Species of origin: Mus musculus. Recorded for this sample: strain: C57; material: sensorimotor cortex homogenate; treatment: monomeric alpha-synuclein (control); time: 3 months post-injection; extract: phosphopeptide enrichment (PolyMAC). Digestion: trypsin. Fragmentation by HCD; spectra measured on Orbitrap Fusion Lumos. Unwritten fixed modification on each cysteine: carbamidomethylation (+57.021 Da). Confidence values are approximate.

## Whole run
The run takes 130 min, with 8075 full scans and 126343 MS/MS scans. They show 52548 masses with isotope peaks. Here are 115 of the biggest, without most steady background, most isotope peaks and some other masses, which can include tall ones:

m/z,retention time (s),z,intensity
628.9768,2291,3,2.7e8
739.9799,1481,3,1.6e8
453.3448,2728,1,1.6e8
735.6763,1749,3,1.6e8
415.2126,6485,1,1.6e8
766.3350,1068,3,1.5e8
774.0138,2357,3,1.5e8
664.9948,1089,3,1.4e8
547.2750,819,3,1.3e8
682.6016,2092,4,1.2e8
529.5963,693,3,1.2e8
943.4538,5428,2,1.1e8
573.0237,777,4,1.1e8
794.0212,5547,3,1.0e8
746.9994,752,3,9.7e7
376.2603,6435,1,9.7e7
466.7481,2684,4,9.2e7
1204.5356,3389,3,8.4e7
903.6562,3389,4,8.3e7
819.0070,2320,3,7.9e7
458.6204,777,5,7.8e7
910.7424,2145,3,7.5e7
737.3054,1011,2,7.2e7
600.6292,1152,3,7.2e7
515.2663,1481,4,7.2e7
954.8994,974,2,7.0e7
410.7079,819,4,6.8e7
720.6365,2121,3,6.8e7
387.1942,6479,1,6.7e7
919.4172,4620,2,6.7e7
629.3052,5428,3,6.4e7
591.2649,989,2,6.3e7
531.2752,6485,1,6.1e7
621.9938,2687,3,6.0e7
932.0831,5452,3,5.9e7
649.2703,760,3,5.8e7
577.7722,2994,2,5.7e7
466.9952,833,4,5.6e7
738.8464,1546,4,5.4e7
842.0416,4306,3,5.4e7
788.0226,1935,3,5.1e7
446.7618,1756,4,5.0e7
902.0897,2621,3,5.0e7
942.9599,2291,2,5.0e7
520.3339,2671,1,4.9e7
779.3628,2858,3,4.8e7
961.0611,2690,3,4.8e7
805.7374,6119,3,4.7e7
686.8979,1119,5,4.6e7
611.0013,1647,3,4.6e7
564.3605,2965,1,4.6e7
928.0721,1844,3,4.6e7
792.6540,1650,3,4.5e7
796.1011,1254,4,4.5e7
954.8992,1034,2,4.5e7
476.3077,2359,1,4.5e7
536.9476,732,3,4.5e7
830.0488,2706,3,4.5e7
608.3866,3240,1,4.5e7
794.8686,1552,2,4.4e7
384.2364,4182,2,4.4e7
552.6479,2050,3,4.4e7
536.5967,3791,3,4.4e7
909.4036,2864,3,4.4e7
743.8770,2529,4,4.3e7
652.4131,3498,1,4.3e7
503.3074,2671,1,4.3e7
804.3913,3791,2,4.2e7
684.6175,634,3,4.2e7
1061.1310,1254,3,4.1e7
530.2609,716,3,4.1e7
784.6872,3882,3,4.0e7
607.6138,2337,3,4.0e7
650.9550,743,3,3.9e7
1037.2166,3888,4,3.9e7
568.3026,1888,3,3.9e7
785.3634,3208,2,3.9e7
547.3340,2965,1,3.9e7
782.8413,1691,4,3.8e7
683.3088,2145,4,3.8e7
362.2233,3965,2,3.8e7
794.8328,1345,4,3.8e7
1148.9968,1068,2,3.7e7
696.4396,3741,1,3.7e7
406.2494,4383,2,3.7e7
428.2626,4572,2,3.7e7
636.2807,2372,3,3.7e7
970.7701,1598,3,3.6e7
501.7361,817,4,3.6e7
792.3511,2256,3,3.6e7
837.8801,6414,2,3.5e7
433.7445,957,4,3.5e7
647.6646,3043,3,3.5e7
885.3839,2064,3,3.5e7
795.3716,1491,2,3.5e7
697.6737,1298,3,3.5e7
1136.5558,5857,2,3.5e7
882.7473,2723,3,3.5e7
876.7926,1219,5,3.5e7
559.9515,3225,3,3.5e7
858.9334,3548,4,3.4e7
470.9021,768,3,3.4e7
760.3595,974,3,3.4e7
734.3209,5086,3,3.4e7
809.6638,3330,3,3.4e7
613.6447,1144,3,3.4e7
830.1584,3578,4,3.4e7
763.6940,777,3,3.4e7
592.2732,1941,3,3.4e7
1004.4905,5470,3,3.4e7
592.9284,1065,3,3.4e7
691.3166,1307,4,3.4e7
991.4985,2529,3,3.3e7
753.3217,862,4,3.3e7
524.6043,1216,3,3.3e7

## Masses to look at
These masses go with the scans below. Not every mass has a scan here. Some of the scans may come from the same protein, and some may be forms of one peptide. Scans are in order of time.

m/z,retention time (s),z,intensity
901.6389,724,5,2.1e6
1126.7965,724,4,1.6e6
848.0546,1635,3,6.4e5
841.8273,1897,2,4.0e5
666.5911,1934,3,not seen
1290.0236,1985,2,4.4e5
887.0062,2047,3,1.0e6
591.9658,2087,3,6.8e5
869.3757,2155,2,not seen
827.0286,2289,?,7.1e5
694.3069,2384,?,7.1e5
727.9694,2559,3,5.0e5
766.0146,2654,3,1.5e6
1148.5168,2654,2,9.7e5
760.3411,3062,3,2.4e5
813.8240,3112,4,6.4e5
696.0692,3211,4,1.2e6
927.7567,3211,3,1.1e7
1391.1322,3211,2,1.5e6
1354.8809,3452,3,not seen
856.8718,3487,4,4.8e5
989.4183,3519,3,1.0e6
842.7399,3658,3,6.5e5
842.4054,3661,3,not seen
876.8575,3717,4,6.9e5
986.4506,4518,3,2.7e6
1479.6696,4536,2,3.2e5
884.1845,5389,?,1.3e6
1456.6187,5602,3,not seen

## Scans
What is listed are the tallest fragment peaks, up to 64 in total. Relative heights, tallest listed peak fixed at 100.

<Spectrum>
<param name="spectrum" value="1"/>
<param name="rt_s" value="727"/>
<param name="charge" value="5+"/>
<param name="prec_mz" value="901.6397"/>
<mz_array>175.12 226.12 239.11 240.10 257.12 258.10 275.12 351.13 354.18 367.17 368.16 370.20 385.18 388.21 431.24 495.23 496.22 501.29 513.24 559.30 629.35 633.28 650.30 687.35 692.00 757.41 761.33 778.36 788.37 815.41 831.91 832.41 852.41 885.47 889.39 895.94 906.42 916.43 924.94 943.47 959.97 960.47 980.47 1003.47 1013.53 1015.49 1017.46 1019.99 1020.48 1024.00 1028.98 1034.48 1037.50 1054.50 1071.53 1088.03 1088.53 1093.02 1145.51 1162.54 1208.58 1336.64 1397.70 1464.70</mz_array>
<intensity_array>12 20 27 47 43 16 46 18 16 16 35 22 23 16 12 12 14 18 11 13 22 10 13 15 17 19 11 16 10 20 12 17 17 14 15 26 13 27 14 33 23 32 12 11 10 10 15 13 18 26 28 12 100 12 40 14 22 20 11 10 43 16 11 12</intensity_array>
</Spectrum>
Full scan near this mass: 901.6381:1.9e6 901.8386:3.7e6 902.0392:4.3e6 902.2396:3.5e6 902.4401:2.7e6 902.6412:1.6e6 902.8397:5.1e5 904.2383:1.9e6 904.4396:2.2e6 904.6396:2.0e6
Interpretation: HHLLQQQQQQQHQQQQQQQPQQQQQQHQQQQQQQR
Confidence: 0.99
Source protein: TBC1 domain family member 5 (Tbc1d5, Q80XQ2)
Assignments: 175.12: y1 | 226.12: int QP | 257.12: int QQ | 275.12: b2 | 354.18: int QQP | 370.20: b3-H2O | 385.18: int QQQ | 388.21: b3 | 431.24: y3 | 501.29: b4 | 513.24: int QQQQ | 559.30: y4 | 629.35: b5 | 687.35: y5 | 692.00: y16 3+ | 757.41: b6 | 788.37: y12-NH3 2+ | 815.41: y6 | 831.91: b13 2+ | 832.41: b13 2+ iso1 | 852.41: y13-NH3 2+ | 885.47: b7 | 895.94: b14 2+ | 916.43: y14-NH3 2+ | 924.94: y14 2+ | 943.47: y7 | 959.97: b15 2+ | 960.47: b15 2+ iso1 | 980.47: y15-NH3 2+ | 1013.53: b8 | 1015.49: b16-NH3 2+ | 1024.00: b16 2+ | 1028.98: y16-NH3 2+ | 1037.50: y16 2+ | 1054.50: y8-NH3 | 1071.53: y8 | 1088.03: b17 2+ | 1088.53: b17 2+ iso1 | 1093.02: y17-NH3 2+ | 1208.58: y9 | 1336.64: y10 | 1397.70: b11 | 1464.70: y11

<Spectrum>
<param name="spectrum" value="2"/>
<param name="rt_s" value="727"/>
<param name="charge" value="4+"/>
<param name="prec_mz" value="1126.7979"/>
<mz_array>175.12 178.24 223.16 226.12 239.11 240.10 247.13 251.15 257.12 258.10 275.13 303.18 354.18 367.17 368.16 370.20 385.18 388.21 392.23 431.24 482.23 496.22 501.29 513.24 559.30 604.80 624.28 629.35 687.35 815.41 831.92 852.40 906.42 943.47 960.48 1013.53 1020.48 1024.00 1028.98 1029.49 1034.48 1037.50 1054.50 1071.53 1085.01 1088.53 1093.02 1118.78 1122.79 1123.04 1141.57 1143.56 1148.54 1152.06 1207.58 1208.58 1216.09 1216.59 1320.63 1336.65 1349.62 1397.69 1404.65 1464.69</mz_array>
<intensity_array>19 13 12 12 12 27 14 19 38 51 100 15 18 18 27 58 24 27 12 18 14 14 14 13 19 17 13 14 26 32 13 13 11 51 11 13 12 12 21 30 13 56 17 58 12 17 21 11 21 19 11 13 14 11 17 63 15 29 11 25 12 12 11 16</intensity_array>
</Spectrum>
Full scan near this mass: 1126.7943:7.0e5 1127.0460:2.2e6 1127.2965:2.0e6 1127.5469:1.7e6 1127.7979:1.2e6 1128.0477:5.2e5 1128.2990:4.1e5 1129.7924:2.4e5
Same neutral mass as scan 1, at another charge and at about the same time. Recurring here: that scan's y5, y6, y7, y8, y9, y10, y11 and y16 2+.
Interpretation: HHLLQQQQQQQHQQQQQQQPQQQQQQHQQQQQQQR
Confidence: 0.99
Source protein: TBC1 domain family member 5 (Tbc1d5, Q80XQ2)
Assignments: 175.12: y1 | 226.12: int QP | 247.13: a2 | 251.15: b4 2+ | 257.12: int QQ | 275.13: b2 | 303.18: y2 | 354.18: int QQP | 370.20: b3-H2O | 385.18: int QQQ | 388.21: b3 | 431.24: y3 | 482.23: int QQQP | 501.29: b4 | 513.24: int QQQQ | 559.30: y4 | 604.80: y9 2+ | 629.35: b5 | 687.35: y5 | 815.41: y6 | 831.92: b13 2+ | 852.40: y13-NH3 2+ | 943.47: y7 | 1013.53: b8 | 1024.00: b16 2+ | 1028.98: y16-NH3 2+ | 1029.49: y16-NH3 2+ iso1 | 1037.50: y16 2+ | 1054.50: y8-NH3 | 1071.53: y8 | 1093.02: y17-NH3 2+ | 1141.57: b9 | 1143.56: b18-NH3 2+ | 1152.06: b18 2+ | 1207.58: b19-NH3 2+ | 1208.58: y9 | 1216.09: b19 2+ | 1216.59: b19 2+ iso1 | 1336.65: y10 | 1397.69: b11 | 1464.69: y11

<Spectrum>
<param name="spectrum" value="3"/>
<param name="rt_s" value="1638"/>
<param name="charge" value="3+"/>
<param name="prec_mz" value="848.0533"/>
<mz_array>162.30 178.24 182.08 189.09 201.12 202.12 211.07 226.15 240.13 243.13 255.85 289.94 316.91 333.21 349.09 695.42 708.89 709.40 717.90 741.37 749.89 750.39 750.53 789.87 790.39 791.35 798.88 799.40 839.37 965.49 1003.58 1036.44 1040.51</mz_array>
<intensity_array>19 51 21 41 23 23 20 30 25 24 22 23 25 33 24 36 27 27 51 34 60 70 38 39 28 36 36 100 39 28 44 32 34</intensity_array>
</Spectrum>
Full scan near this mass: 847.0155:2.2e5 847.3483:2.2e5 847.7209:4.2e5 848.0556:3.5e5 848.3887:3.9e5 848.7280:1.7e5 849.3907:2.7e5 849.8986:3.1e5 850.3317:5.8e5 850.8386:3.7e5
Interpretation: STPSHGSVSSLNSTGS[+79.9663]LS[+79.9663]PKHSVK selected as M+1
Confidence: 0.15
Lower-ranked matches: STPSHGSVSSLNS[+79.9663]TGSLS[+79.9663]PKHSVK selected as M+1 0.15; STPSHGSVSSLNST[+79.9663]GSLS[+79.9663]PKHSVK selected as M+1 0.10
Source protein: Epidermal growth factor receptor substrate 15-like 1 (Eps15l1, Q60902), if the peptide is right
Assignments (first sequence): 189.09: b2 | 333.21: y3 | 695.42: y6 | 1036.44: b20 2+ | 1040.51: b11

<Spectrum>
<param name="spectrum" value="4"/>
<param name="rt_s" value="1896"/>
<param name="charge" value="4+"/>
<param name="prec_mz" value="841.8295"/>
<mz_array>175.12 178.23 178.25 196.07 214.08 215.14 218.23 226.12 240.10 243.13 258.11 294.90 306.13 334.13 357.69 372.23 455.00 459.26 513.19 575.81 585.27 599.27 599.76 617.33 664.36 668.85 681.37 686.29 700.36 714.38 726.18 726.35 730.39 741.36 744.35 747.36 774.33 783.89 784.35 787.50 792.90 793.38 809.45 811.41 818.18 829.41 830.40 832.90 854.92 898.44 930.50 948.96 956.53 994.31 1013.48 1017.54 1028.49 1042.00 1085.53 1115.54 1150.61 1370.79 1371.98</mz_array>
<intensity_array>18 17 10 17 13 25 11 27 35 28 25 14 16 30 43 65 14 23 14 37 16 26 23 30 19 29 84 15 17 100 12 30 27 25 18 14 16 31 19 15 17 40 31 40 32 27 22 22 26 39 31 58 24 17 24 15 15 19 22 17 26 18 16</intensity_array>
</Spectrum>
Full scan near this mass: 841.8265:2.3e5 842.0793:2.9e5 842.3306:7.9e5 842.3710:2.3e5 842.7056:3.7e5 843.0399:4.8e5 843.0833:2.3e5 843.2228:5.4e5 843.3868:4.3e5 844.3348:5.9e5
Interpretation: ELVGDTGS[+79.9663]QEGDNEQPSGSET[+79.9663]EEDPSASPQK
Confidence: 0.10
Lower-ranked matches: ELVGDTGS[+79.9663]QEGDNEQPS[+79.9663]GSETEEDPSASPQK 0.10; ELVGDTGSQEGDNEQPS[+79.9663]GSET[+79.9663]EEDPSASPQK 0.05; ELVGDTGS[+79.9663]QEGDNEQPSGS[+79.9663]ETEEDPSASPQK 0.05
Source protein: Small integral membrane protein 13 (Smim13, E9Q942), if the peptide is right
Assignments (first sequence): 215.14: a2 | 243.13: b2 | 357.69: y7 2+ | 372.23: y3 | 459.26: y4 | 617.33: y6 | 714.38: y7 | 829.41: y8

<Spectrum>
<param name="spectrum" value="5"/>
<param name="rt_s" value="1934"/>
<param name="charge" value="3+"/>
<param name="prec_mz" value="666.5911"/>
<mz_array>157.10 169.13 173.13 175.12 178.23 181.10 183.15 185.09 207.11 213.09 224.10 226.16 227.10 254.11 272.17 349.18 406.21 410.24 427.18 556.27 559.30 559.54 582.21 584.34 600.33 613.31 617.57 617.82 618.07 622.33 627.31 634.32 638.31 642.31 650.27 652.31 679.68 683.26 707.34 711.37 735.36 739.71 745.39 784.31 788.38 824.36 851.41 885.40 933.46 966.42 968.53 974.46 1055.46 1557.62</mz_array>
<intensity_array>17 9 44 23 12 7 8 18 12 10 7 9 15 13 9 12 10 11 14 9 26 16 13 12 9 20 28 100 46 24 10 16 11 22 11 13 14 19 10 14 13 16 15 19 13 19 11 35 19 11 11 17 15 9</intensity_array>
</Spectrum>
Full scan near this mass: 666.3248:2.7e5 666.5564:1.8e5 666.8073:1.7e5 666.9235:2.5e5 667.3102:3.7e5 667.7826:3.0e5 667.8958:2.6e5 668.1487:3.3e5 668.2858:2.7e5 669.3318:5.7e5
Interpretation: SPSLS[+79.9663]S[+79.9663]HSGLTTTCCSR
Confidence: 0.15
Lower-ranked matches: SPS[+79.9663]LSS[+79.9663]HSGLTTTCCSR 0.15; SPS[+79.9663]LS[+79.9663]SHSGLTTTCCSR 0.15; SPSLS[+79.9663]SHS[+79.9663]GLTTTCCSR 0.10
Source protein: A-type voltage-gated potassium channel KCND3 (Kcnd3, Q9Z0V1), if the peptide is right
Assignments (first sequence): 157.10: a2 | 175.12: y1 | 185.09: b2 | 254.11: b3-H2O | 582.21: y4 | 683.26: y5 | 784.31: y6 | 1055.46: y9

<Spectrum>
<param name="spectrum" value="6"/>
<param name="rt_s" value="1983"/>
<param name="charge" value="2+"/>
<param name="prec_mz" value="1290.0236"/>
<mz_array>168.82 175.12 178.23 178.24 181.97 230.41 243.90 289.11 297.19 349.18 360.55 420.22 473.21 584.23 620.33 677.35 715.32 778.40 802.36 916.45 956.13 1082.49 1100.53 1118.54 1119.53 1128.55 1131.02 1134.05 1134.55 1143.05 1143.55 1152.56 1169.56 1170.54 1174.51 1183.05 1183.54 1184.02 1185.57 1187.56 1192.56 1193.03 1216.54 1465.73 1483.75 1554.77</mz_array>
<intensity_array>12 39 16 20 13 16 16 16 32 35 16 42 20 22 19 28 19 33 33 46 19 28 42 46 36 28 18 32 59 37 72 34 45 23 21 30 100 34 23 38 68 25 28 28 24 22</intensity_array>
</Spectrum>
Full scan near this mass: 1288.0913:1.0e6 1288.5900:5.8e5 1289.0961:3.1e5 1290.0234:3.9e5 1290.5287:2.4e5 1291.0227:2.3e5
Interpretation: SNSTET[+79.9663]LSPAKS[+79.9663]PS[+79.9663]SSTGSIASSR
Confidence: 0.50
Lower-ranked matches: SNST[+79.9663]ETLSPAKS[+79.9663]PS[+79.9663]SSTGSIASSR 0.35
Source protein: Disintegrin and metalloproteinase domain-containing protein 22 (Adam22, Q9R1V6)
Assignments (first sequence): 175.12: y1 | 289.11: b3 | 297.19: int PAK | 349.18: y3 | 420.22: y4 | 620.33: y6 | 677.35: y7 | 715.32: b7-H3PO4 | 778.40: y8 | 802.36: b8-H3PO4 | 1118.54: y12-H3PO4 | 1216.54: y12

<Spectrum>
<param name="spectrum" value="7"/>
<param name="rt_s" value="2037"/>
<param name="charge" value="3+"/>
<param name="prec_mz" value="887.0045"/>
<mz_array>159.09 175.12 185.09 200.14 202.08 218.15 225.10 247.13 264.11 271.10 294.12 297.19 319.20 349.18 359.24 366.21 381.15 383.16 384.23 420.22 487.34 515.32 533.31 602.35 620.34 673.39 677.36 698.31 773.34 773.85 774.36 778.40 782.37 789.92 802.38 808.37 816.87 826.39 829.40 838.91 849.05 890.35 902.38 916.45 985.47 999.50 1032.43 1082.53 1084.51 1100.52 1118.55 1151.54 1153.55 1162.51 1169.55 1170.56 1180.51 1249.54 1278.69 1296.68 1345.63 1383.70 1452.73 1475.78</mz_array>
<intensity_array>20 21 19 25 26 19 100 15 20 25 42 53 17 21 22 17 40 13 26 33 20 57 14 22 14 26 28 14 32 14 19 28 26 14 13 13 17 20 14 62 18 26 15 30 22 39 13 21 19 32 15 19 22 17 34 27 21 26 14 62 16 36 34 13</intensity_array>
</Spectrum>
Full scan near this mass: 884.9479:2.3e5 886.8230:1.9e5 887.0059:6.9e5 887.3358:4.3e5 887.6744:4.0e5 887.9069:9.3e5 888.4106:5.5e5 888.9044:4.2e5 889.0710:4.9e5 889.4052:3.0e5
Interpretation: SNS[+79.9663]TET[+79.9663]LSPAKS[+79.9663]PSS[+79.9663]STGSIASSR
Confidence: 0.25
Lower-ranked matches: SNS[+79.9663]TET[+79.9663]LS[+79.9663]PAKSPSS[+79.9663]STGSIASSR 0.20; SNS[+79.9663]T[+79.9663]ETLSPAKS[+79.9663]PSS[+79.9663]STGSIASSR 0.10; SNST[+79.9663]ET[+79.9663]LSPAKS[+79.9663]PSS[+79.9663]STGSIASSR 0.10
Source protein: Disintegrin and metalloproteinase domain-containing protein 22 (Adam22, Q9R1V6), if the peptide is right
Assignments (first sequence): 175.12: y1 | 202.08: b2 | 271.10: b3-H3PO4 | 349.18: y3 | 420.22: y4 | 533.31: y5 | 620.34: y6 | 677.36: y7 | 778.40: y8 | 1032.43: y10 | 1118.55: y12-H3PO4

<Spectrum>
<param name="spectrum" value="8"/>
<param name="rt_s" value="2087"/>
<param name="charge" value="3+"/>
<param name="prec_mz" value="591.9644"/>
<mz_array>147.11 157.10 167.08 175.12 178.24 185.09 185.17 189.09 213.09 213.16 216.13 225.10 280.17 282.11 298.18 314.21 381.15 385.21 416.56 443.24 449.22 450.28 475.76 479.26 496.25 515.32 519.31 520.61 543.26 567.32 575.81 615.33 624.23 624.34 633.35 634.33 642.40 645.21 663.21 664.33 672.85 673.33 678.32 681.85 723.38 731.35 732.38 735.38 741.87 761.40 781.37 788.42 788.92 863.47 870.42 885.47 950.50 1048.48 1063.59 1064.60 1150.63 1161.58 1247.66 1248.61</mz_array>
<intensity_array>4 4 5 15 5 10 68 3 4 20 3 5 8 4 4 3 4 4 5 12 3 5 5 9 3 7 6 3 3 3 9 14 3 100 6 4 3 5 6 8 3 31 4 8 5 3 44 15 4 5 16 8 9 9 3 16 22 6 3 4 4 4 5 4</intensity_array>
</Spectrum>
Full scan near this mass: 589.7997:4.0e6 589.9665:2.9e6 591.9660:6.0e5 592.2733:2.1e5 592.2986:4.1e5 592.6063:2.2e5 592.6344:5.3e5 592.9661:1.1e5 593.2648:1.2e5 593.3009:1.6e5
Interpretation: VITDPSLSKTDS[+79.9663]FKR
Confidence: 0.95
Source protein: Dual E2 ubiquitin-conjugating enzyme/E3 ubiquitin-protein ligase BIRC6 (Birc6, O88738)
Assignments: 157.10: int PS-CO | 167.08: int PS-H2O | 175.12: y1 | 185.09: int PS | 185.17: a2 | 213.09: int DP | 213.16: b2 | 216.13: int SK | 280.17: int PSL-H2O | 298.18: int PSL | 314.21: b3 | 385.21: int PSLS | 450.28: y3 | 475.76: y8-H3PO4 2+ | 519.31: y4-H3PO4 | 575.81: y10-H3PO4 2+ | 624.34: y11-H3PO4 2+ | 634.33: y5-H3PO4 | 664.33: y11-H2O 2+ | 673.33: y11 2+ | 681.85: y12-H3PO4 2+ | 732.38: y13-H3PO4 2+ | 735.38: y6-H3PO4 | 781.37: y13 2+ | 788.92: y14-H3PO4 2+ | 863.47: y7-H3PO4 | 950.50: y8-H3PO4 | 1048.48: y8 | 1063.59: y9-H3PO4 | 1064.60: y9-H3PO4 iso1 | 1150.63: y10-H3PO4 | 1161.58: y9 | 1247.66: y11-H3PO4 | 1248.61: y10

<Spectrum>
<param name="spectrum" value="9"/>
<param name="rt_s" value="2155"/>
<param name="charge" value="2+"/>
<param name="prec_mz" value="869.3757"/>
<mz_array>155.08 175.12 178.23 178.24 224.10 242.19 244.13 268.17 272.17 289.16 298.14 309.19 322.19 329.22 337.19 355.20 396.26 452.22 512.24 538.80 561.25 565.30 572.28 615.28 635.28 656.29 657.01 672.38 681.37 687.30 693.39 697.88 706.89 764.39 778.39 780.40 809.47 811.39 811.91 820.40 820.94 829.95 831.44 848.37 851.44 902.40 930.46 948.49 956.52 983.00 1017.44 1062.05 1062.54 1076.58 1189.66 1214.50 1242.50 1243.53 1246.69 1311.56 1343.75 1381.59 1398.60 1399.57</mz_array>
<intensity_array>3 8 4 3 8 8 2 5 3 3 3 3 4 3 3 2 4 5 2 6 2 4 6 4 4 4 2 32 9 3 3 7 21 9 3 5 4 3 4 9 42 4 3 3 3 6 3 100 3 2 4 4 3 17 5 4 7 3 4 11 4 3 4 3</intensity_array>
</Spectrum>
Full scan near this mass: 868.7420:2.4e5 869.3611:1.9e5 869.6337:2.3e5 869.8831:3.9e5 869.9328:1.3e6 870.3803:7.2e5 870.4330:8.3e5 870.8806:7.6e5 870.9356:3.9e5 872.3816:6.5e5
Interpretation: LKSPS[+79.9663]QDNTDSYFR
Confidence: 0.98
Source protein: RAS protein activator like 2 (Rasal2, E9PW37)
Assignments: 175.12: y1 | 242.19: b2 | 322.19: y2 | 329.22: b3 | 572.28: y4 | 656.29: y11-H3PO4 2+ | 687.30: y5 | 820.40: prec-H3PO4 2+ | 902.40: y7 | 1017.44: y8 | 1214.50: y10-H3PO4 | 1311.56: y11-H3PO4 | 1398.60: y12-H3PO4 | 1399.57: b12-NH3

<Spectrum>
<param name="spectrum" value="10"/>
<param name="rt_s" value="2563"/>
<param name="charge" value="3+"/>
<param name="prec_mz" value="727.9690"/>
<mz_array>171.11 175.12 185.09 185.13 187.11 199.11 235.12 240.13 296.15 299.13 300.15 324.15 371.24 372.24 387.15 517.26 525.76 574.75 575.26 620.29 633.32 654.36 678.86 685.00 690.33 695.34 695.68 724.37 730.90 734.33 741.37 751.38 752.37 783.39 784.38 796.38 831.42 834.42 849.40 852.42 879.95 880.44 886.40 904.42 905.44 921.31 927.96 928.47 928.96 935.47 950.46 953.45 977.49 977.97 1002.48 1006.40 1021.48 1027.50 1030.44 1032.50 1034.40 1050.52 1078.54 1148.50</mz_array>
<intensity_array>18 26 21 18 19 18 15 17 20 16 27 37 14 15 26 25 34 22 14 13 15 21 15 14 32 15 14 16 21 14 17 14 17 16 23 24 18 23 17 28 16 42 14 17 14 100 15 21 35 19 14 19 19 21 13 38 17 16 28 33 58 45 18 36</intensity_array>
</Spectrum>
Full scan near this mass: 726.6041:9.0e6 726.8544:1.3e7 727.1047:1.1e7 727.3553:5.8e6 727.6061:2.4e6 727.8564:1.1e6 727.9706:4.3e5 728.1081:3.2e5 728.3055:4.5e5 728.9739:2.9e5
Interpretation: HWYCCGGLPTES[+79.9663]PHSSVK
Confidence: 0.85
Source protein: Adhesion G protein-coupled receptor L2 (Adgrl2, Q8JZZ7)
Assignments: 296.15: a2 | 324.15: b2 | 525.76: y10-H3PO4 2+ | 574.75: y10 2+ | 654.36: y6 | 852.42: y8-H3PO4 | 921.31: b7 | 1034.40: b8 | 1050.52: y10-H3PO4 | 1148.50: y10

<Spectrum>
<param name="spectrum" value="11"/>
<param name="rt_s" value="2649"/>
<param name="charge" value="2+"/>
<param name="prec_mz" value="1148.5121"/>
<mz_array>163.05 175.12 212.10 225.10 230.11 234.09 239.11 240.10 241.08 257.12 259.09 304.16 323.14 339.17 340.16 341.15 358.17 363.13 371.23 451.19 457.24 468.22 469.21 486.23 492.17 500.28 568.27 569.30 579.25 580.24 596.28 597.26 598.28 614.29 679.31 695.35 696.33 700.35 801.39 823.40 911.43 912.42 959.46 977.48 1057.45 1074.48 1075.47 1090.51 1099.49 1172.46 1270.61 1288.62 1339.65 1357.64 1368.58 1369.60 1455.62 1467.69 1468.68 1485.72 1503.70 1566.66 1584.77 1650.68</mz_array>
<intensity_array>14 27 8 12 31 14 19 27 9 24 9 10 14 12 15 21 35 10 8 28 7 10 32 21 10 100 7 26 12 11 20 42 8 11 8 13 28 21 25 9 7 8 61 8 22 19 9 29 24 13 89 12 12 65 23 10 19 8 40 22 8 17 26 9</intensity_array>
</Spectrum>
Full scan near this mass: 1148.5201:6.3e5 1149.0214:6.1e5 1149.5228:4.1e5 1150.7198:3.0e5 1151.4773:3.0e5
Interpretation: QQTQQVQSPVDSATMS[+79.9663]PVER
Confidence: 0.90
Source protein: RAS protein activator like 2 (Rasal2, E9PW37)
Assignments: 175.12: y1 | 212.10: int QT-H2O | 230.11: int QT | 239.11: b2-H2O | 240.10: b2-NH3 | 257.12: b2 | 304.16: y2 | 340.16: b3-H2O | 341.15: b3-NH3 | 358.17: b3 | 457.24: int TQQV | 468.22: b4-H2O | 469.21: b4-NH3 | 486.23: b4 | 500.28: y4 | 569.30: y5-H3PO4 | 596.28: b5-H2O | 597.26: b5-NH3 | 614.29: b5 | 695.35: b6-H2O | 696.33: b6-NH3 | 700.35: y6-H3PO4 | 801.39: y7-H3PO4 | 823.40: b7-H2O | 911.43: b8-NH3 | 959.46: y9-H3PO4 | 1057.45: y9 | 1074.48: y10-H3PO4 | 1075.47: y19-H2O 2+ | 1172.46: y10 | 1270.61: y12-H3PO4 | 1357.64: y13-H3PO4 | 1368.58: y12 | 1455.62: y13 | 1485.72: y14-H3PO4 | 1566.66: y14-NH3 | 1584.77: y15-H3PO4

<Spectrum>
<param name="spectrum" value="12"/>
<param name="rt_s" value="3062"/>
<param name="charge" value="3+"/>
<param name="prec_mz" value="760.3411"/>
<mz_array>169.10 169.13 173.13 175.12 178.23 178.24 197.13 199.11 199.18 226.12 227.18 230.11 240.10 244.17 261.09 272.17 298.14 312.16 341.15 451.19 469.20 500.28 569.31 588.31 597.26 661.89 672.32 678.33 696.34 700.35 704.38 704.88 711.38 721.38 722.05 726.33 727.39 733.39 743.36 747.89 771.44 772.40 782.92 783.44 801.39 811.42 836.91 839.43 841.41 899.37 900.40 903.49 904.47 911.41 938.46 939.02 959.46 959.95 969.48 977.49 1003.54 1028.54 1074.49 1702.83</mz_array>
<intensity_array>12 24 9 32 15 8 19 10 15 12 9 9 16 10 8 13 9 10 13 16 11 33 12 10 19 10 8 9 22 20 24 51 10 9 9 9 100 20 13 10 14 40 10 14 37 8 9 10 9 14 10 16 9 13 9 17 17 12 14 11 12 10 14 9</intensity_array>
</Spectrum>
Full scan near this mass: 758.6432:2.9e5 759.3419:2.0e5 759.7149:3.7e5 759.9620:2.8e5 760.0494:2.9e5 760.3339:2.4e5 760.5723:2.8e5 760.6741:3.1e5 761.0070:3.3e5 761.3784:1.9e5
Interpretation: [-17.0265]-QQTQQVQSPVDSATMS[+79.9663]PVER
Confidence: 0.99
Source protein: RAS protein activator like 2 (Rasal2, E9PW37)
Assignments: 175.12: y1 | 240.10: b2 | 312.16: int PVD | 341.15: b3 | 451.19: b4-H2O | 469.20: b4 | 500.28: y4 | 569.31: y5-H3PO4 | 597.26: b5 | 678.33: b6-H2O | 696.34: b6 | 700.35: y6-H3PO4 | 743.36: y14-H3PO4 2+ | 801.39: y7-H3PO4 | 899.37: y7 | 911.41: b8 | 959.46: y9-H3PO4 | 1074.49: y10-H3PO4

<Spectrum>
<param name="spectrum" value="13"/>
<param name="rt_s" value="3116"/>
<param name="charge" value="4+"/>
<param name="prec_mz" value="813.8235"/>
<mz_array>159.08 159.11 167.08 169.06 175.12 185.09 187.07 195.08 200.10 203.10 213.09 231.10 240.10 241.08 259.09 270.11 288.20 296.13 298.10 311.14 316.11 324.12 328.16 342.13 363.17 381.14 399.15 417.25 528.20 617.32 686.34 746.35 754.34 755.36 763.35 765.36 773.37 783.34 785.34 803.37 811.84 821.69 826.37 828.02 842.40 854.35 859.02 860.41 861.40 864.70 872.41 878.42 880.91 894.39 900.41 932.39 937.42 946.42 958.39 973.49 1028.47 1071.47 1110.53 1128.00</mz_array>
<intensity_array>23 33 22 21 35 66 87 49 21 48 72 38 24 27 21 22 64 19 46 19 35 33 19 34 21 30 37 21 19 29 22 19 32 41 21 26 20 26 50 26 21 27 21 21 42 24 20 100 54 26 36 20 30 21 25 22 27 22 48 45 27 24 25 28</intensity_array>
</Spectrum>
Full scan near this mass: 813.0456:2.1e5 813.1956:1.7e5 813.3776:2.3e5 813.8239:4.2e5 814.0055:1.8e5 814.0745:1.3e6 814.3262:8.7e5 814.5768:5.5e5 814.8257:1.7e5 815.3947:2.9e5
Interpretation: ETEGEEQAQYMHVGS[+79.9663]CQHLSSS[+79.9663]AEELR
Confidence: 0.70
Lower-ranked matches: ETEGEEQAQYMHVGS[+79.9663]CQHLSS[+79.9663]SAEELR 0.15
Source protein: Potassium voltage-gated channel subfamily A member 3 (Kcna3, P16390)
Assignments (first sequence): 175.12: y1 | 203.10: a2 | 213.09: b2-H2O | 231.10: b2 | 288.20: y2 | 298.10: int EGE-H2O | 316.11: int EGE | 328.16: int QAQ | 342.13: b3-H2O | 363.17: int AQY | 399.15: b4-H2O | 417.25: y3 | 528.20: b5-H2O | 617.32: y5 | 686.34: y6-H3PO4 | 773.37: y7-H3PO4 | 811.84: y14-H3PO4 2+ | 860.41: y8-H3PO4 | 958.39: y8 | 973.49: y9-H3PO4 | 1071.47: y9

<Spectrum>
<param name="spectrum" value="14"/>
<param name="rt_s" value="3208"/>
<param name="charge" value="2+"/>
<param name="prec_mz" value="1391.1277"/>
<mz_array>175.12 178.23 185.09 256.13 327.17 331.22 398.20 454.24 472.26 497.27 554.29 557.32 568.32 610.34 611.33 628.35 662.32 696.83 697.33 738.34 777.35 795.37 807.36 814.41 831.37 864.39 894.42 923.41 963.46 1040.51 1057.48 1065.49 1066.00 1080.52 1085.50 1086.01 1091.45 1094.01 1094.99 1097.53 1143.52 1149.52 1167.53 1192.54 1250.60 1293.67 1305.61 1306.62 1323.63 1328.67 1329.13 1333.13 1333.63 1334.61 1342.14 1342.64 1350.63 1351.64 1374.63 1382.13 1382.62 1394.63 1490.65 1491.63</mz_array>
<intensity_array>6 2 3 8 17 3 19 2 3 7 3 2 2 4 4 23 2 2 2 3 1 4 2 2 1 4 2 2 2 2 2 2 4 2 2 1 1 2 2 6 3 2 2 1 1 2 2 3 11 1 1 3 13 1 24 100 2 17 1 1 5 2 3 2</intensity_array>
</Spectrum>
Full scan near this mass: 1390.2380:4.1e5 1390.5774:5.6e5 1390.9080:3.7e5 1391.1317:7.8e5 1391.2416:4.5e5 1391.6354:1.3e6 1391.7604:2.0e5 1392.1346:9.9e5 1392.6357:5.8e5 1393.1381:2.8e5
Interpretation: [+42.0106]-AAAAAVGPGLGSGPGDS[+79.9663]PEGPEADAPERR
Confidence: 0.99
Source protein: Vacuolar protein sorting-associated protein 51 homolog (Vps51, Q3UVL4)
Assignments: 175.12: y1 | 185.09: b2 | 256.13: b3 | 327.17: b4 | 331.22: y2 | 398.20: b5 | 454.24: int APER | 497.27: b6 | 554.29: b7 | 557.32: y4 | 610.34: y5-H2O | 611.33: y5-NH3 | 628.35: y5 | 814.41: y7 | 1040.51: y9 | 1065.49: y22-H3PO4 2+ | 1066.00: y22-H3PO4 2+ iso1 | 1094.01: y23-H3PO4 2+ | 1097.53: y10 | 1192.54: y24 2+ | 1305.61: y12-H2O | 1306.62: y12-H2O iso1 | 1323.63: y12 | 1334.61: y28 2+ | 1342.14: prec-H3PO4 2+ | 1382.13: prec-H2O 2+ | 1382.62: prec-NH3 2+

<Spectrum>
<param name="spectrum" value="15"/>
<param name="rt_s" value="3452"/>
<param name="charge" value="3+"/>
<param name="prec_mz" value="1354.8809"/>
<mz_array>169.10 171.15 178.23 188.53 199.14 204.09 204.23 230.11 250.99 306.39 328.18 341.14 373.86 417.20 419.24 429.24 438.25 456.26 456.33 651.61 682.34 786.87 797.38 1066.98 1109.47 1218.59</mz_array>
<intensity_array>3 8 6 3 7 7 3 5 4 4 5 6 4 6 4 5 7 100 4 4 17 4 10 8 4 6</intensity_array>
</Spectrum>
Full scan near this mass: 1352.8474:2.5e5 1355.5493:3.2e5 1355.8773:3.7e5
Interpretation: VVETQWDVSSAAS[+79.9663]PES[+79.9663]PEECARPEEPAS[+79.9663]PEDPPSR
Confidence: 0.20
Lower-ranked matches: VVETQWDVS[+79.9663]SAAS[+79.9663]PESPEECARPEEPAS[+79.9663]PEDPPSR 0.05; VVETQWDVSS[+79.9663]AAS[+79.9663]PESPEECARPEEPAS[+79.9663]PEDPPSR 0.05; VVETQWDVS[+79.9663]SAASPES[+79.9663]PEECARPEEPAS[+79.9663]PEDPPSR 0.05
Source protein: Kelch repeat and BTB domain-containing protein 11 (Kbtbd11, Q8BNW9), if the peptide is right
Assignments (first sequence): 169.10: int PA | 171.15: a2 | 199.14: b2 | 230.11: int TQ | 328.18: b3 | 429.24: b4 | 438.25: y4-H2O | 456.26: y4 | 797.38: y7

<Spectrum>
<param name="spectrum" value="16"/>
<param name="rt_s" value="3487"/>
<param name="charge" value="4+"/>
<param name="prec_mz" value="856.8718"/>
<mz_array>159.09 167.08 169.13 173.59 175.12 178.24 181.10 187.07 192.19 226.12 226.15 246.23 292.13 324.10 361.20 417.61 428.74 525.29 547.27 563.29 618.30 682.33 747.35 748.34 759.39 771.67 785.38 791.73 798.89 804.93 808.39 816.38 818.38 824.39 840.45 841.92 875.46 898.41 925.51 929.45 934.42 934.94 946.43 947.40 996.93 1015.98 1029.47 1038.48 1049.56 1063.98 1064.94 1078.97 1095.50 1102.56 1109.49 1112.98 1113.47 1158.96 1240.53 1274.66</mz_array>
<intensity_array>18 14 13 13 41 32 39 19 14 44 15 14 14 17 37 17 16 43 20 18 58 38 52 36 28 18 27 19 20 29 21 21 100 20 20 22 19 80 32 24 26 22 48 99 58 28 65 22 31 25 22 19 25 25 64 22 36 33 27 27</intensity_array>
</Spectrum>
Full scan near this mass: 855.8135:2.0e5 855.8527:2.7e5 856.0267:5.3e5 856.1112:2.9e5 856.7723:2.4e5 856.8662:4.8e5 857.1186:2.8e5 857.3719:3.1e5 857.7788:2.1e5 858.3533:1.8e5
Interpretation: SGSRPQS[+79.9663]PSGDAESRGDAAVYCYQAEAGEWR
Confidence: 0.50
Lower-ranked matches: SGS[+79.9663]RPQSPSGDAESRGDAAVYCYQAEAGEWR 0.20; S[+79.9663]GSRPQSPSGDAESRGDAAVYCYQAEAGEWR 0.15
Source protein: Kelch repeat and BTB domain-containing protein 11 (Kbtbd11, Q8BNW9)
Assignments (first sequence): 159.09: immonium W | 175.12: y1 | 187.07: int DA | 226.12: int PQ | 292.13: int YQ | 324.10: int YC | 361.20: y2 | 547.27: y4 | 618.30: y5 | 682.33: b7-H3PO4 | 747.35: y6 | 818.38: y7 | 898.41: b19-H3PO4 2+ | 946.43: y8 | 947.40: b19 2+ | 996.93: b20 2+ | 1029.47: b21-H3PO4 2+ | 1038.48: b11-H3PO4 | 1109.49: y9

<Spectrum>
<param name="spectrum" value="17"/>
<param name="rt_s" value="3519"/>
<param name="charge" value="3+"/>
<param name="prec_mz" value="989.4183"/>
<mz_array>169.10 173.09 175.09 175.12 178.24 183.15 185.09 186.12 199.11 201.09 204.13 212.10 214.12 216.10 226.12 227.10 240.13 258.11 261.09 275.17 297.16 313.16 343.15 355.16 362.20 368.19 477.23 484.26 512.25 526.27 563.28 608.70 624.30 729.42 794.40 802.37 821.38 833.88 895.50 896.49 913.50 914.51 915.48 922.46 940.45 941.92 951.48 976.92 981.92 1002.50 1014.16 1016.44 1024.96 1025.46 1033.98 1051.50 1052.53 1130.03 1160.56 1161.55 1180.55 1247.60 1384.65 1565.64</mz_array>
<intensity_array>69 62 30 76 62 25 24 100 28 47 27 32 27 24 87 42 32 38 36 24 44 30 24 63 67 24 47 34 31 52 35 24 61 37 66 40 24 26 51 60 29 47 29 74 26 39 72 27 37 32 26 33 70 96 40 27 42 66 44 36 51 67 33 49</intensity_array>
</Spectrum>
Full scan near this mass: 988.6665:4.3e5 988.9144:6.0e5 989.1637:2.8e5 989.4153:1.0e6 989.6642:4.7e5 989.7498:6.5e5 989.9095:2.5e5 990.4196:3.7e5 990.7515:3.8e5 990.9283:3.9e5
Interpretation: APQSGAPLPS[+79.9663]S[+79.9663]GNEQHSSASIFEHVDR selected as M+1
Confidence: 0.45
Lower-ranked matches: APQS[+79.9663]GAPLPS[+79.9663]SGN[+0.9840]EQHSSASIFEHVDR 0.40
Source protein: UPF0606 protein KIAA1549 (Kiaa1549, Q68FD9)
Assignments (first sequence): 169.10: b2 | 175.12: y1 | 216.10: int SGA | 226.12: int GAP | 297.16: b3 | 477.23: int SIFE | 512.25: b6 | 526.27: y4 | 624.30: y11 2+ | 802.37: y6 | 821.38: y14 2+ | 915.48: y7 | 976.92: b20-H3PO4 2+ | 981.92: y17-NH3 2+ | 1002.50: y8 | 1160.56: y10 | 1247.60: y11 | 1384.65: y12

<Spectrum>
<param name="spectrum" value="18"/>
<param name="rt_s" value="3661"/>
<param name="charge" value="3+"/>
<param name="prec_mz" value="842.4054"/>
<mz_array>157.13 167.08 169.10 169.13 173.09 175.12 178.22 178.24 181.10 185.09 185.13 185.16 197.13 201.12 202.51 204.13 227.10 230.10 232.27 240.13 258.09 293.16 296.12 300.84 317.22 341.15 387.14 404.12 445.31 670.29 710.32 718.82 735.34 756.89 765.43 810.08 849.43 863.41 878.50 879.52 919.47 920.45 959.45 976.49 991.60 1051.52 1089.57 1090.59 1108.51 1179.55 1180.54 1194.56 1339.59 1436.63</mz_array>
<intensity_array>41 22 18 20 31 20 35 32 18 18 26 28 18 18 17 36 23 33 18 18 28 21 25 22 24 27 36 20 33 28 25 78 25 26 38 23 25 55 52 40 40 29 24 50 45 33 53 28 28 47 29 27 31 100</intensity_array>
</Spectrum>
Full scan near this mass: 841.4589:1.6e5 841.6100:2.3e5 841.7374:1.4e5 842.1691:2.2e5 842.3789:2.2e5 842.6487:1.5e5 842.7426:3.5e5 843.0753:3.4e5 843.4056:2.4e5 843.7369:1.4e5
Interpretation: ALGS[+79.9663]PTKQLLPCEMACNEKLGK
Confidence: 0.85
Lower-ranked matches: ALGSPT[+79.9663]KQLLPCEMACNEKLGK 0.10
Source protein: N-acetylneuraminate-9-phosphate synthase (Nans, Q99J77)
Assignments (first sequence): 157.13: a2 | 185.13: b2 | 204.13: y2 | 230.10: int PC-CO | 258.09: int PC | 317.22: y3 | 387.14: int PCE | 404.12: int CNE | 445.31: y4 | 670.29: y11 2+ | 710.32: y12-NH3 2+ | 718.82: y12 2+ | 735.34: b7 | 765.43: b8-H3PO4 | 863.41: b8 | 878.50: b9-H3PO4 | 919.47: y8 | 959.45: b9-NH3 | 976.49: b9 | 991.60: b10-H3PO4 | 1089.57: b10 | 1179.55: y10 | 1339.59: y11 | 1436.63: y12

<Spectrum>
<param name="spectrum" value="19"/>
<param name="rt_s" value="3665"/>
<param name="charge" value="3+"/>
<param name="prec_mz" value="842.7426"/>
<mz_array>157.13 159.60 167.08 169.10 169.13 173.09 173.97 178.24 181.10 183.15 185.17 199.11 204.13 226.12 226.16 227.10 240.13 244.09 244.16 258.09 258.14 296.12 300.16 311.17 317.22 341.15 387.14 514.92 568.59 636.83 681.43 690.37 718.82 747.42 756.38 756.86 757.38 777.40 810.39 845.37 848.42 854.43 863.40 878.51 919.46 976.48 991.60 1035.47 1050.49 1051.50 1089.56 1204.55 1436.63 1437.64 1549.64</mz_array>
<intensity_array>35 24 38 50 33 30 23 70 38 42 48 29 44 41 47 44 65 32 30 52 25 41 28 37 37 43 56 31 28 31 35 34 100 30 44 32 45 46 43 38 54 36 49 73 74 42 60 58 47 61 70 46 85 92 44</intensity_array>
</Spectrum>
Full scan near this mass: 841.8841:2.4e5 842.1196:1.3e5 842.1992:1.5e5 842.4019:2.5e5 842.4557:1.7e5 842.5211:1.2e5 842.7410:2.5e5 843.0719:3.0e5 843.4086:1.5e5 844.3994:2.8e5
Interpretation: ALGS[+79.9663]PTKQLLPCEMACNEKLGK selected as M+1
Confidence: 0.85
Source protein: N-acetylneuraminate-9-phosphate synthase (Nans, Q99J77)
Assignments: 157.13: a2 | 204.13: y2 | 311.17: b4-H3PO4 | 317.22: y3 | 718.82: y12 2+ | 848.42: y7 | 863.40: b8 | 878.51: b9-H3PO4 | 919.46: y8 | 976.48: b9 | 991.60: b10-H3PO4 | 1050.49: y9 | 1051.50: y9 iso1 | 1089.56: b10 | 1436.63: y12

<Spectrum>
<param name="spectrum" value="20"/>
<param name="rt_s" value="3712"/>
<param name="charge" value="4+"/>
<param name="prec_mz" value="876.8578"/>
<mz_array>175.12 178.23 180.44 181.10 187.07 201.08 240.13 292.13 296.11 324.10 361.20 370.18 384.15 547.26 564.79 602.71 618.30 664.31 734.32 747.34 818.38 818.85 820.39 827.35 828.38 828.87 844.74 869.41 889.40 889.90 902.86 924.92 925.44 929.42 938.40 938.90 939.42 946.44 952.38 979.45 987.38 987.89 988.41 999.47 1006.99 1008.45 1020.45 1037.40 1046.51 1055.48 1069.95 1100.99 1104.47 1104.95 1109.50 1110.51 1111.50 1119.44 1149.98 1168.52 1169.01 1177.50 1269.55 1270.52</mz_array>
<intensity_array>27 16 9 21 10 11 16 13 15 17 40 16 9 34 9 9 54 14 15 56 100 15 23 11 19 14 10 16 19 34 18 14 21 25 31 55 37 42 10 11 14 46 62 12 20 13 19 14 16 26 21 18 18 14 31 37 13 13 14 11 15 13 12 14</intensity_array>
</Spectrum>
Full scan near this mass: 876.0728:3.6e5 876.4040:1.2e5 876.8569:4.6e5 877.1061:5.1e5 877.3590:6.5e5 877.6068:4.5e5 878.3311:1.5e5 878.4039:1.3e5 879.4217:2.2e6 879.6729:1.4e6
Interpretation: SGS[+79.9663]RPQS[+79.9663]PSGDAESRGDAAVYCYQAEAGEWR
Confidence: 0.40
Lower-ranked matches: S[+79.9663]GSRPQS[+79.9663]PSGDAESRGDAAVYCYQAEAGEWR 0.30
Source protein: Kelch repeat and BTB domain-containing protein 11 (Kbtbd11, Q8BNW9), if the peptide is right
Assignments (first sequence): 175.12: y1 | 361.20: y2 | 370.18: b4-H3PO4 | 547.26: y4 | 618.30: y5 | 747.34: y6 | 818.38: y7 | 828.87: y14-NH3 2+ | 902.86: b18-H3PO4 2+ | 929.42: y8-NH3 | 938.40: b19-H3PO4 2+ | 938.90: b19-H3PO4 2+ iso1 | 946.44: y8 | 987.38: b19 2+ | 1100.99: y19-NH3 2+ | 1109.50: y9 | 1110.51: y9 iso1 | 1269.55: y10

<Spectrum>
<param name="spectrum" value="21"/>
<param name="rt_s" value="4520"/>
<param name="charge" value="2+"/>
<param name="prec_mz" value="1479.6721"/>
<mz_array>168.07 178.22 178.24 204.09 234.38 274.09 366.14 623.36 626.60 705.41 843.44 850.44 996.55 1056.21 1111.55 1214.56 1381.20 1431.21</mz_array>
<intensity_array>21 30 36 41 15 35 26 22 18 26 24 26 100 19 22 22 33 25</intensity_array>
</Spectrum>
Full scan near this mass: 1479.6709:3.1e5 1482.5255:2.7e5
Interpretation: GLQGPGLGYPTS[+79.9663]S[+79.9663]TEDLQPGHSSASLIK selected as M+1
Confidence: 0.15
Lower-ranked matches: GLQGPGLGYPT[+79.9663]SS[+79.9663]TEDLQPGHSSASLIK selected as M+1 0.10; GLQGPGLGYPT[+79.9663]S[+79.9663]STEDLQPGHSSASLIK selected as M+1 0.10; GLQGPGLGYPTS[+79.9663]ST[+79.9663]EDLQPGHSSASLIK selected as M+1 0.10
Source protein: UPF0606 protein KIAA1549 (Kiaa1549, Q68FD9), if the peptide is right
Assignments (first sequence): 623.36: b7 | 705.41: y7 | 843.44: b9 | 996.55: y10

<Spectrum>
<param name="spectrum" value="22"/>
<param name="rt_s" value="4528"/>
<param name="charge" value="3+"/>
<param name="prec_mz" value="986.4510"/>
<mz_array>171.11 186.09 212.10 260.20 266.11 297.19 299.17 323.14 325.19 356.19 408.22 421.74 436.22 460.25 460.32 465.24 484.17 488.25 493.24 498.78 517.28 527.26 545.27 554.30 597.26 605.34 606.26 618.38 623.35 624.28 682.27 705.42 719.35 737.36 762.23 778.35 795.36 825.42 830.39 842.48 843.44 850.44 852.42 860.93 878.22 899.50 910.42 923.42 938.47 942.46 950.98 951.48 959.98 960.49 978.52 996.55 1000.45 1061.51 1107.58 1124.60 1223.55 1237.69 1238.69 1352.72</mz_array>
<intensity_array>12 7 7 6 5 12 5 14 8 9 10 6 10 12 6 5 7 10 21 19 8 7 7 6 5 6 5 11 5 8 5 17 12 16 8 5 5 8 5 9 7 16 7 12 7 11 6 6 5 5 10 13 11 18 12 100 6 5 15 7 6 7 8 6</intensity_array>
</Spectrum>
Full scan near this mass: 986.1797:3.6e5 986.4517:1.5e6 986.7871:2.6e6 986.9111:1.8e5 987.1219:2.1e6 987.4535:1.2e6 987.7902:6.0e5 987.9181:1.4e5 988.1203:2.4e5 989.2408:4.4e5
Interpretation: GLQGPGLGYPTS[+79.9663]S[+79.9663]TEDLQPGHSSASLIK
Confidence: 0.30
Lower-ranked matches: GLQGPGLGYPT[+79.9663]S[+79.9663]STEDLQPGHSSASLIK 0.15; GLQGPGLGYPT[+79.9663]SS[+79.9663]TEDLQPGHSSASLIK 0.15; GLQGPGLGYPTSS[+79.9663]T[+79.9663]EDLQPGHSSASLIK 0.15
Source protein: UPF0606 protein KIAA1549 (Kiaa1549, Q68FD9), if the peptide is right
Assignments (first sequence): 171.11: b2 | 186.09: int QG | 212.10: int GPG | 260.20: y2 | 299.17: b3 | 325.19: int GPGL | 356.19: b4 | 421.74: y8 2+ | 436.22: b5-NH3 | 460.32: y4 | 488.25: int PGLGY | 493.24: b6-NH3 | 498.78: y10 2+ | 554.30: y11-NH3 2+ | 605.34: b7-H2O | 618.38: y6 | 623.35: b7 | 705.42: y7 | 825.42: b9-H2O | 842.48: y8 | 843.44: b9 | 899.50: y9 | 996.55: y10 | 1107.58: y11-NH3 | 1124.60: y11 | 1237.69: y12 | 1238.69: y12 iso1 | 1352.72: y13

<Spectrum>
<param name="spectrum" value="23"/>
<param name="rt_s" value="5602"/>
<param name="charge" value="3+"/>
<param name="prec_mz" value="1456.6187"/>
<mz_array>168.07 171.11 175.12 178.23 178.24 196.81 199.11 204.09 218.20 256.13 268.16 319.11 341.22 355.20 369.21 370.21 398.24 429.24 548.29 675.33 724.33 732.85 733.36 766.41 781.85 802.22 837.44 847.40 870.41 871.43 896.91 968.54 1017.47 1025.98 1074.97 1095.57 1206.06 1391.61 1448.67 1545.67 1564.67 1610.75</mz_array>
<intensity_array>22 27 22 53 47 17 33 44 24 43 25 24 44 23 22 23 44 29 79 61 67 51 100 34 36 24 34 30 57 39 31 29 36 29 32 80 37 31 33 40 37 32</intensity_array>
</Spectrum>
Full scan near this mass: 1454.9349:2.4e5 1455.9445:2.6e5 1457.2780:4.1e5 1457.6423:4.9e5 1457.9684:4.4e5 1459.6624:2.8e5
Interpretation: TPGLSQSLALSS[+79.9663]DES[+79.9663]LDMIDDEILDDGQS[+79.9663]PKHTQSQNR
Confidence: 0.25
Lower-ranked matches: TPGLSQSLALS[+79.9663]SDES[+79.9663]LDMIDDEILDDGQS[+79.9663]PKHTQSQNR 0.20; TPGLSQSLALS[+79.9663]S[+79.9663]DESLDMIDDEILDDGQS[+79.9663]PKHTQSQNR 0.10; TPGLSQS[+79.9663]LALS[+79.9663]SDESLDMIDDEILDDGQS[+79.9663]PKHTQSQNR 0.10
Source protein: Neurabin-1 (Ppp1r9a, Q7TN74), if the peptide is right
Assignments (first sequence): 171.11: a2 | 175.12: y1 | 199.11: b2 | 256.13: b3 | 268.16: int PGL | 341.22: a4 | 355.20: int PGLS | 369.21: b4 | 548.29: y9 2+ | 675.33: y12-H3PO4 2+ | 724.33: y12 2+ | 732.85: y13-H3PO4 2+ | 733.36: y6 | 766.41: b8-H2O | 781.85: y13 2+ | 837.44: b9-H2O | 870.41: y7 | 968.54: b10 | 1095.57: y9 | 1545.67: y13-NH3

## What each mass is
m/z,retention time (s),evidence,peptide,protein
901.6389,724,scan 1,HHLLQQQQQQQHQQQQQQQPQQQQQQHQQQQQQQR,Tbc1d5
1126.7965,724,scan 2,HHLLQQQQQQQHQQQQQQQPQQQQQQHQQQQQQQR,Tbc1d5
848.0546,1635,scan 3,STPSHGSVSSLNSTGS[+79.9663]LS[+79.9663]PKHSVK selected as M+1 (only a guess),"Eps15l1, if the peptide is right"
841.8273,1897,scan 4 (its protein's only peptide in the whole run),ELVGDTGS[+79.9663]QEGDNEQPSGSET[+79.9663]EEDPSASPQK (only a guess),"Smim13, if the peptide is right (rests on one peptide)"
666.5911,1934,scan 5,SPSLS[+79.9663]S[+79.9663]HSGLTTTCCSR (only a guess),"Kcnd3, if the peptide is right"
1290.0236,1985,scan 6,SNSTET[+79.9663]LSPAKS[+79.9663]PS[+79.9663]SSTGSIASSR (site uncertain),Adam22
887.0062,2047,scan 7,SNS[+79.9663]TET[+79.9663]LSPAKS[+79.9663]PSS[+79.9663]STGSIASSR (only a guess),"Adam22, if the peptide is right"
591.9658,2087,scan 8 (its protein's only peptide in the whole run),VITDPSLSKTDS[+79.9663]FKR,Birc6 (rests on one peptide)
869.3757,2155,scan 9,LKSPS[+79.9663]QDNTDSYFR,Rasal2
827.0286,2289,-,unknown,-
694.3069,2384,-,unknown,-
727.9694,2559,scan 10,HWYCCGGLPTES[+79.9663]PHSSVK,Adgrl2
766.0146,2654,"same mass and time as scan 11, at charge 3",QQTQQVQSPVDSATMS[+79.9663]PVER,Rasal2
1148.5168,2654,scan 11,QQTQQVQSPVDSATMS[+79.9663]PVER,Rasal2
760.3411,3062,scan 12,[-17.0265]-QQTQQVQSPVDSATMS[+79.9663]PVER,Rasal2
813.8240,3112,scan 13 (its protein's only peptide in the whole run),ETEGEEQAQYMHVGS[+79.9663]CQHLSSS[+79.9663]AEELR (site uncertain),Kcna3 (rests on one peptide)
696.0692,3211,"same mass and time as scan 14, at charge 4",[+42.0106]-AAAAAVGPGLGSGPGDS[+79.9663]PEGPEADAPERR,Vps51
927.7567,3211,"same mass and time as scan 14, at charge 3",[+42.0106]-AAAAAVGPGLGSGPGDS[+79.9663]PEGPEADAPERR,Vps51
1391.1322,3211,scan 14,[+42.0106]-AAAAAVGPGLGSGPGDS[+79.9663]PEGPEADAPERR,Vps51
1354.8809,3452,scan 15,VVETQWDVSSAAS[+79.9663]PES[+79.9663]PEECARPEEPAS[+79.9663]PEDPPSR (only a guess),"Kbtbd11, if the peptide is right"
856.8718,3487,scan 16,SGSRPQS[+79.9663]PSGDAESRGDAAVYCYQAEAGEWR (site uncertain),Kbtbd11
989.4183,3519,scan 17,APQSGAPLPS[+79.9663]S[+79.9663]GNEQHSSASIFEHVDR selected as M+1 (modification uncertain),Kiaa1549
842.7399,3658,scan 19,ALGS[+79.9663]PTKQLLPCEMACNEKLGK selected as M+1,Nans
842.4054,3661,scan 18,ALGS[+79.9663]PTKQLLPCEMACNEKLGK (site uncertain),Nans
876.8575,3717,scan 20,SGS[+79.9663]RPQS[+79.9663]PSGDAESRGDAAVYCYQAEAGEWR (only a guess),"Kbtbd11, if the peptide is right"
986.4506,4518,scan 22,GLQGPGLGYPTS[+79.9663]S[+79.9663]TEDLQPGHSSASLIK (only a guess),"Kiaa1549, if the peptide is right"
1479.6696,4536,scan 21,GLQGPGLGYPTS[+79.9663]S[+79.9663]TEDLQPGHSSASLIK selected as M+1 (only a guess),"Kiaa1549, if the peptide is right"
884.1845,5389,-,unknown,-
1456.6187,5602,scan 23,TPGLSQSLALSS[+79.9663]DES[+79.9663]LDMIDDEILDDGQS[+79.9663]PKHTQSQNR (only a guess),"Ppp1r9a, if the peptide is right"

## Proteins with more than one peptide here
- Scans 9, 11 and 12: 2 peptides of RAS protein activator like 2 (Rasal2, E9PW37). These scans cover residues 808-821 and 1086-1105 of its 1286 residues.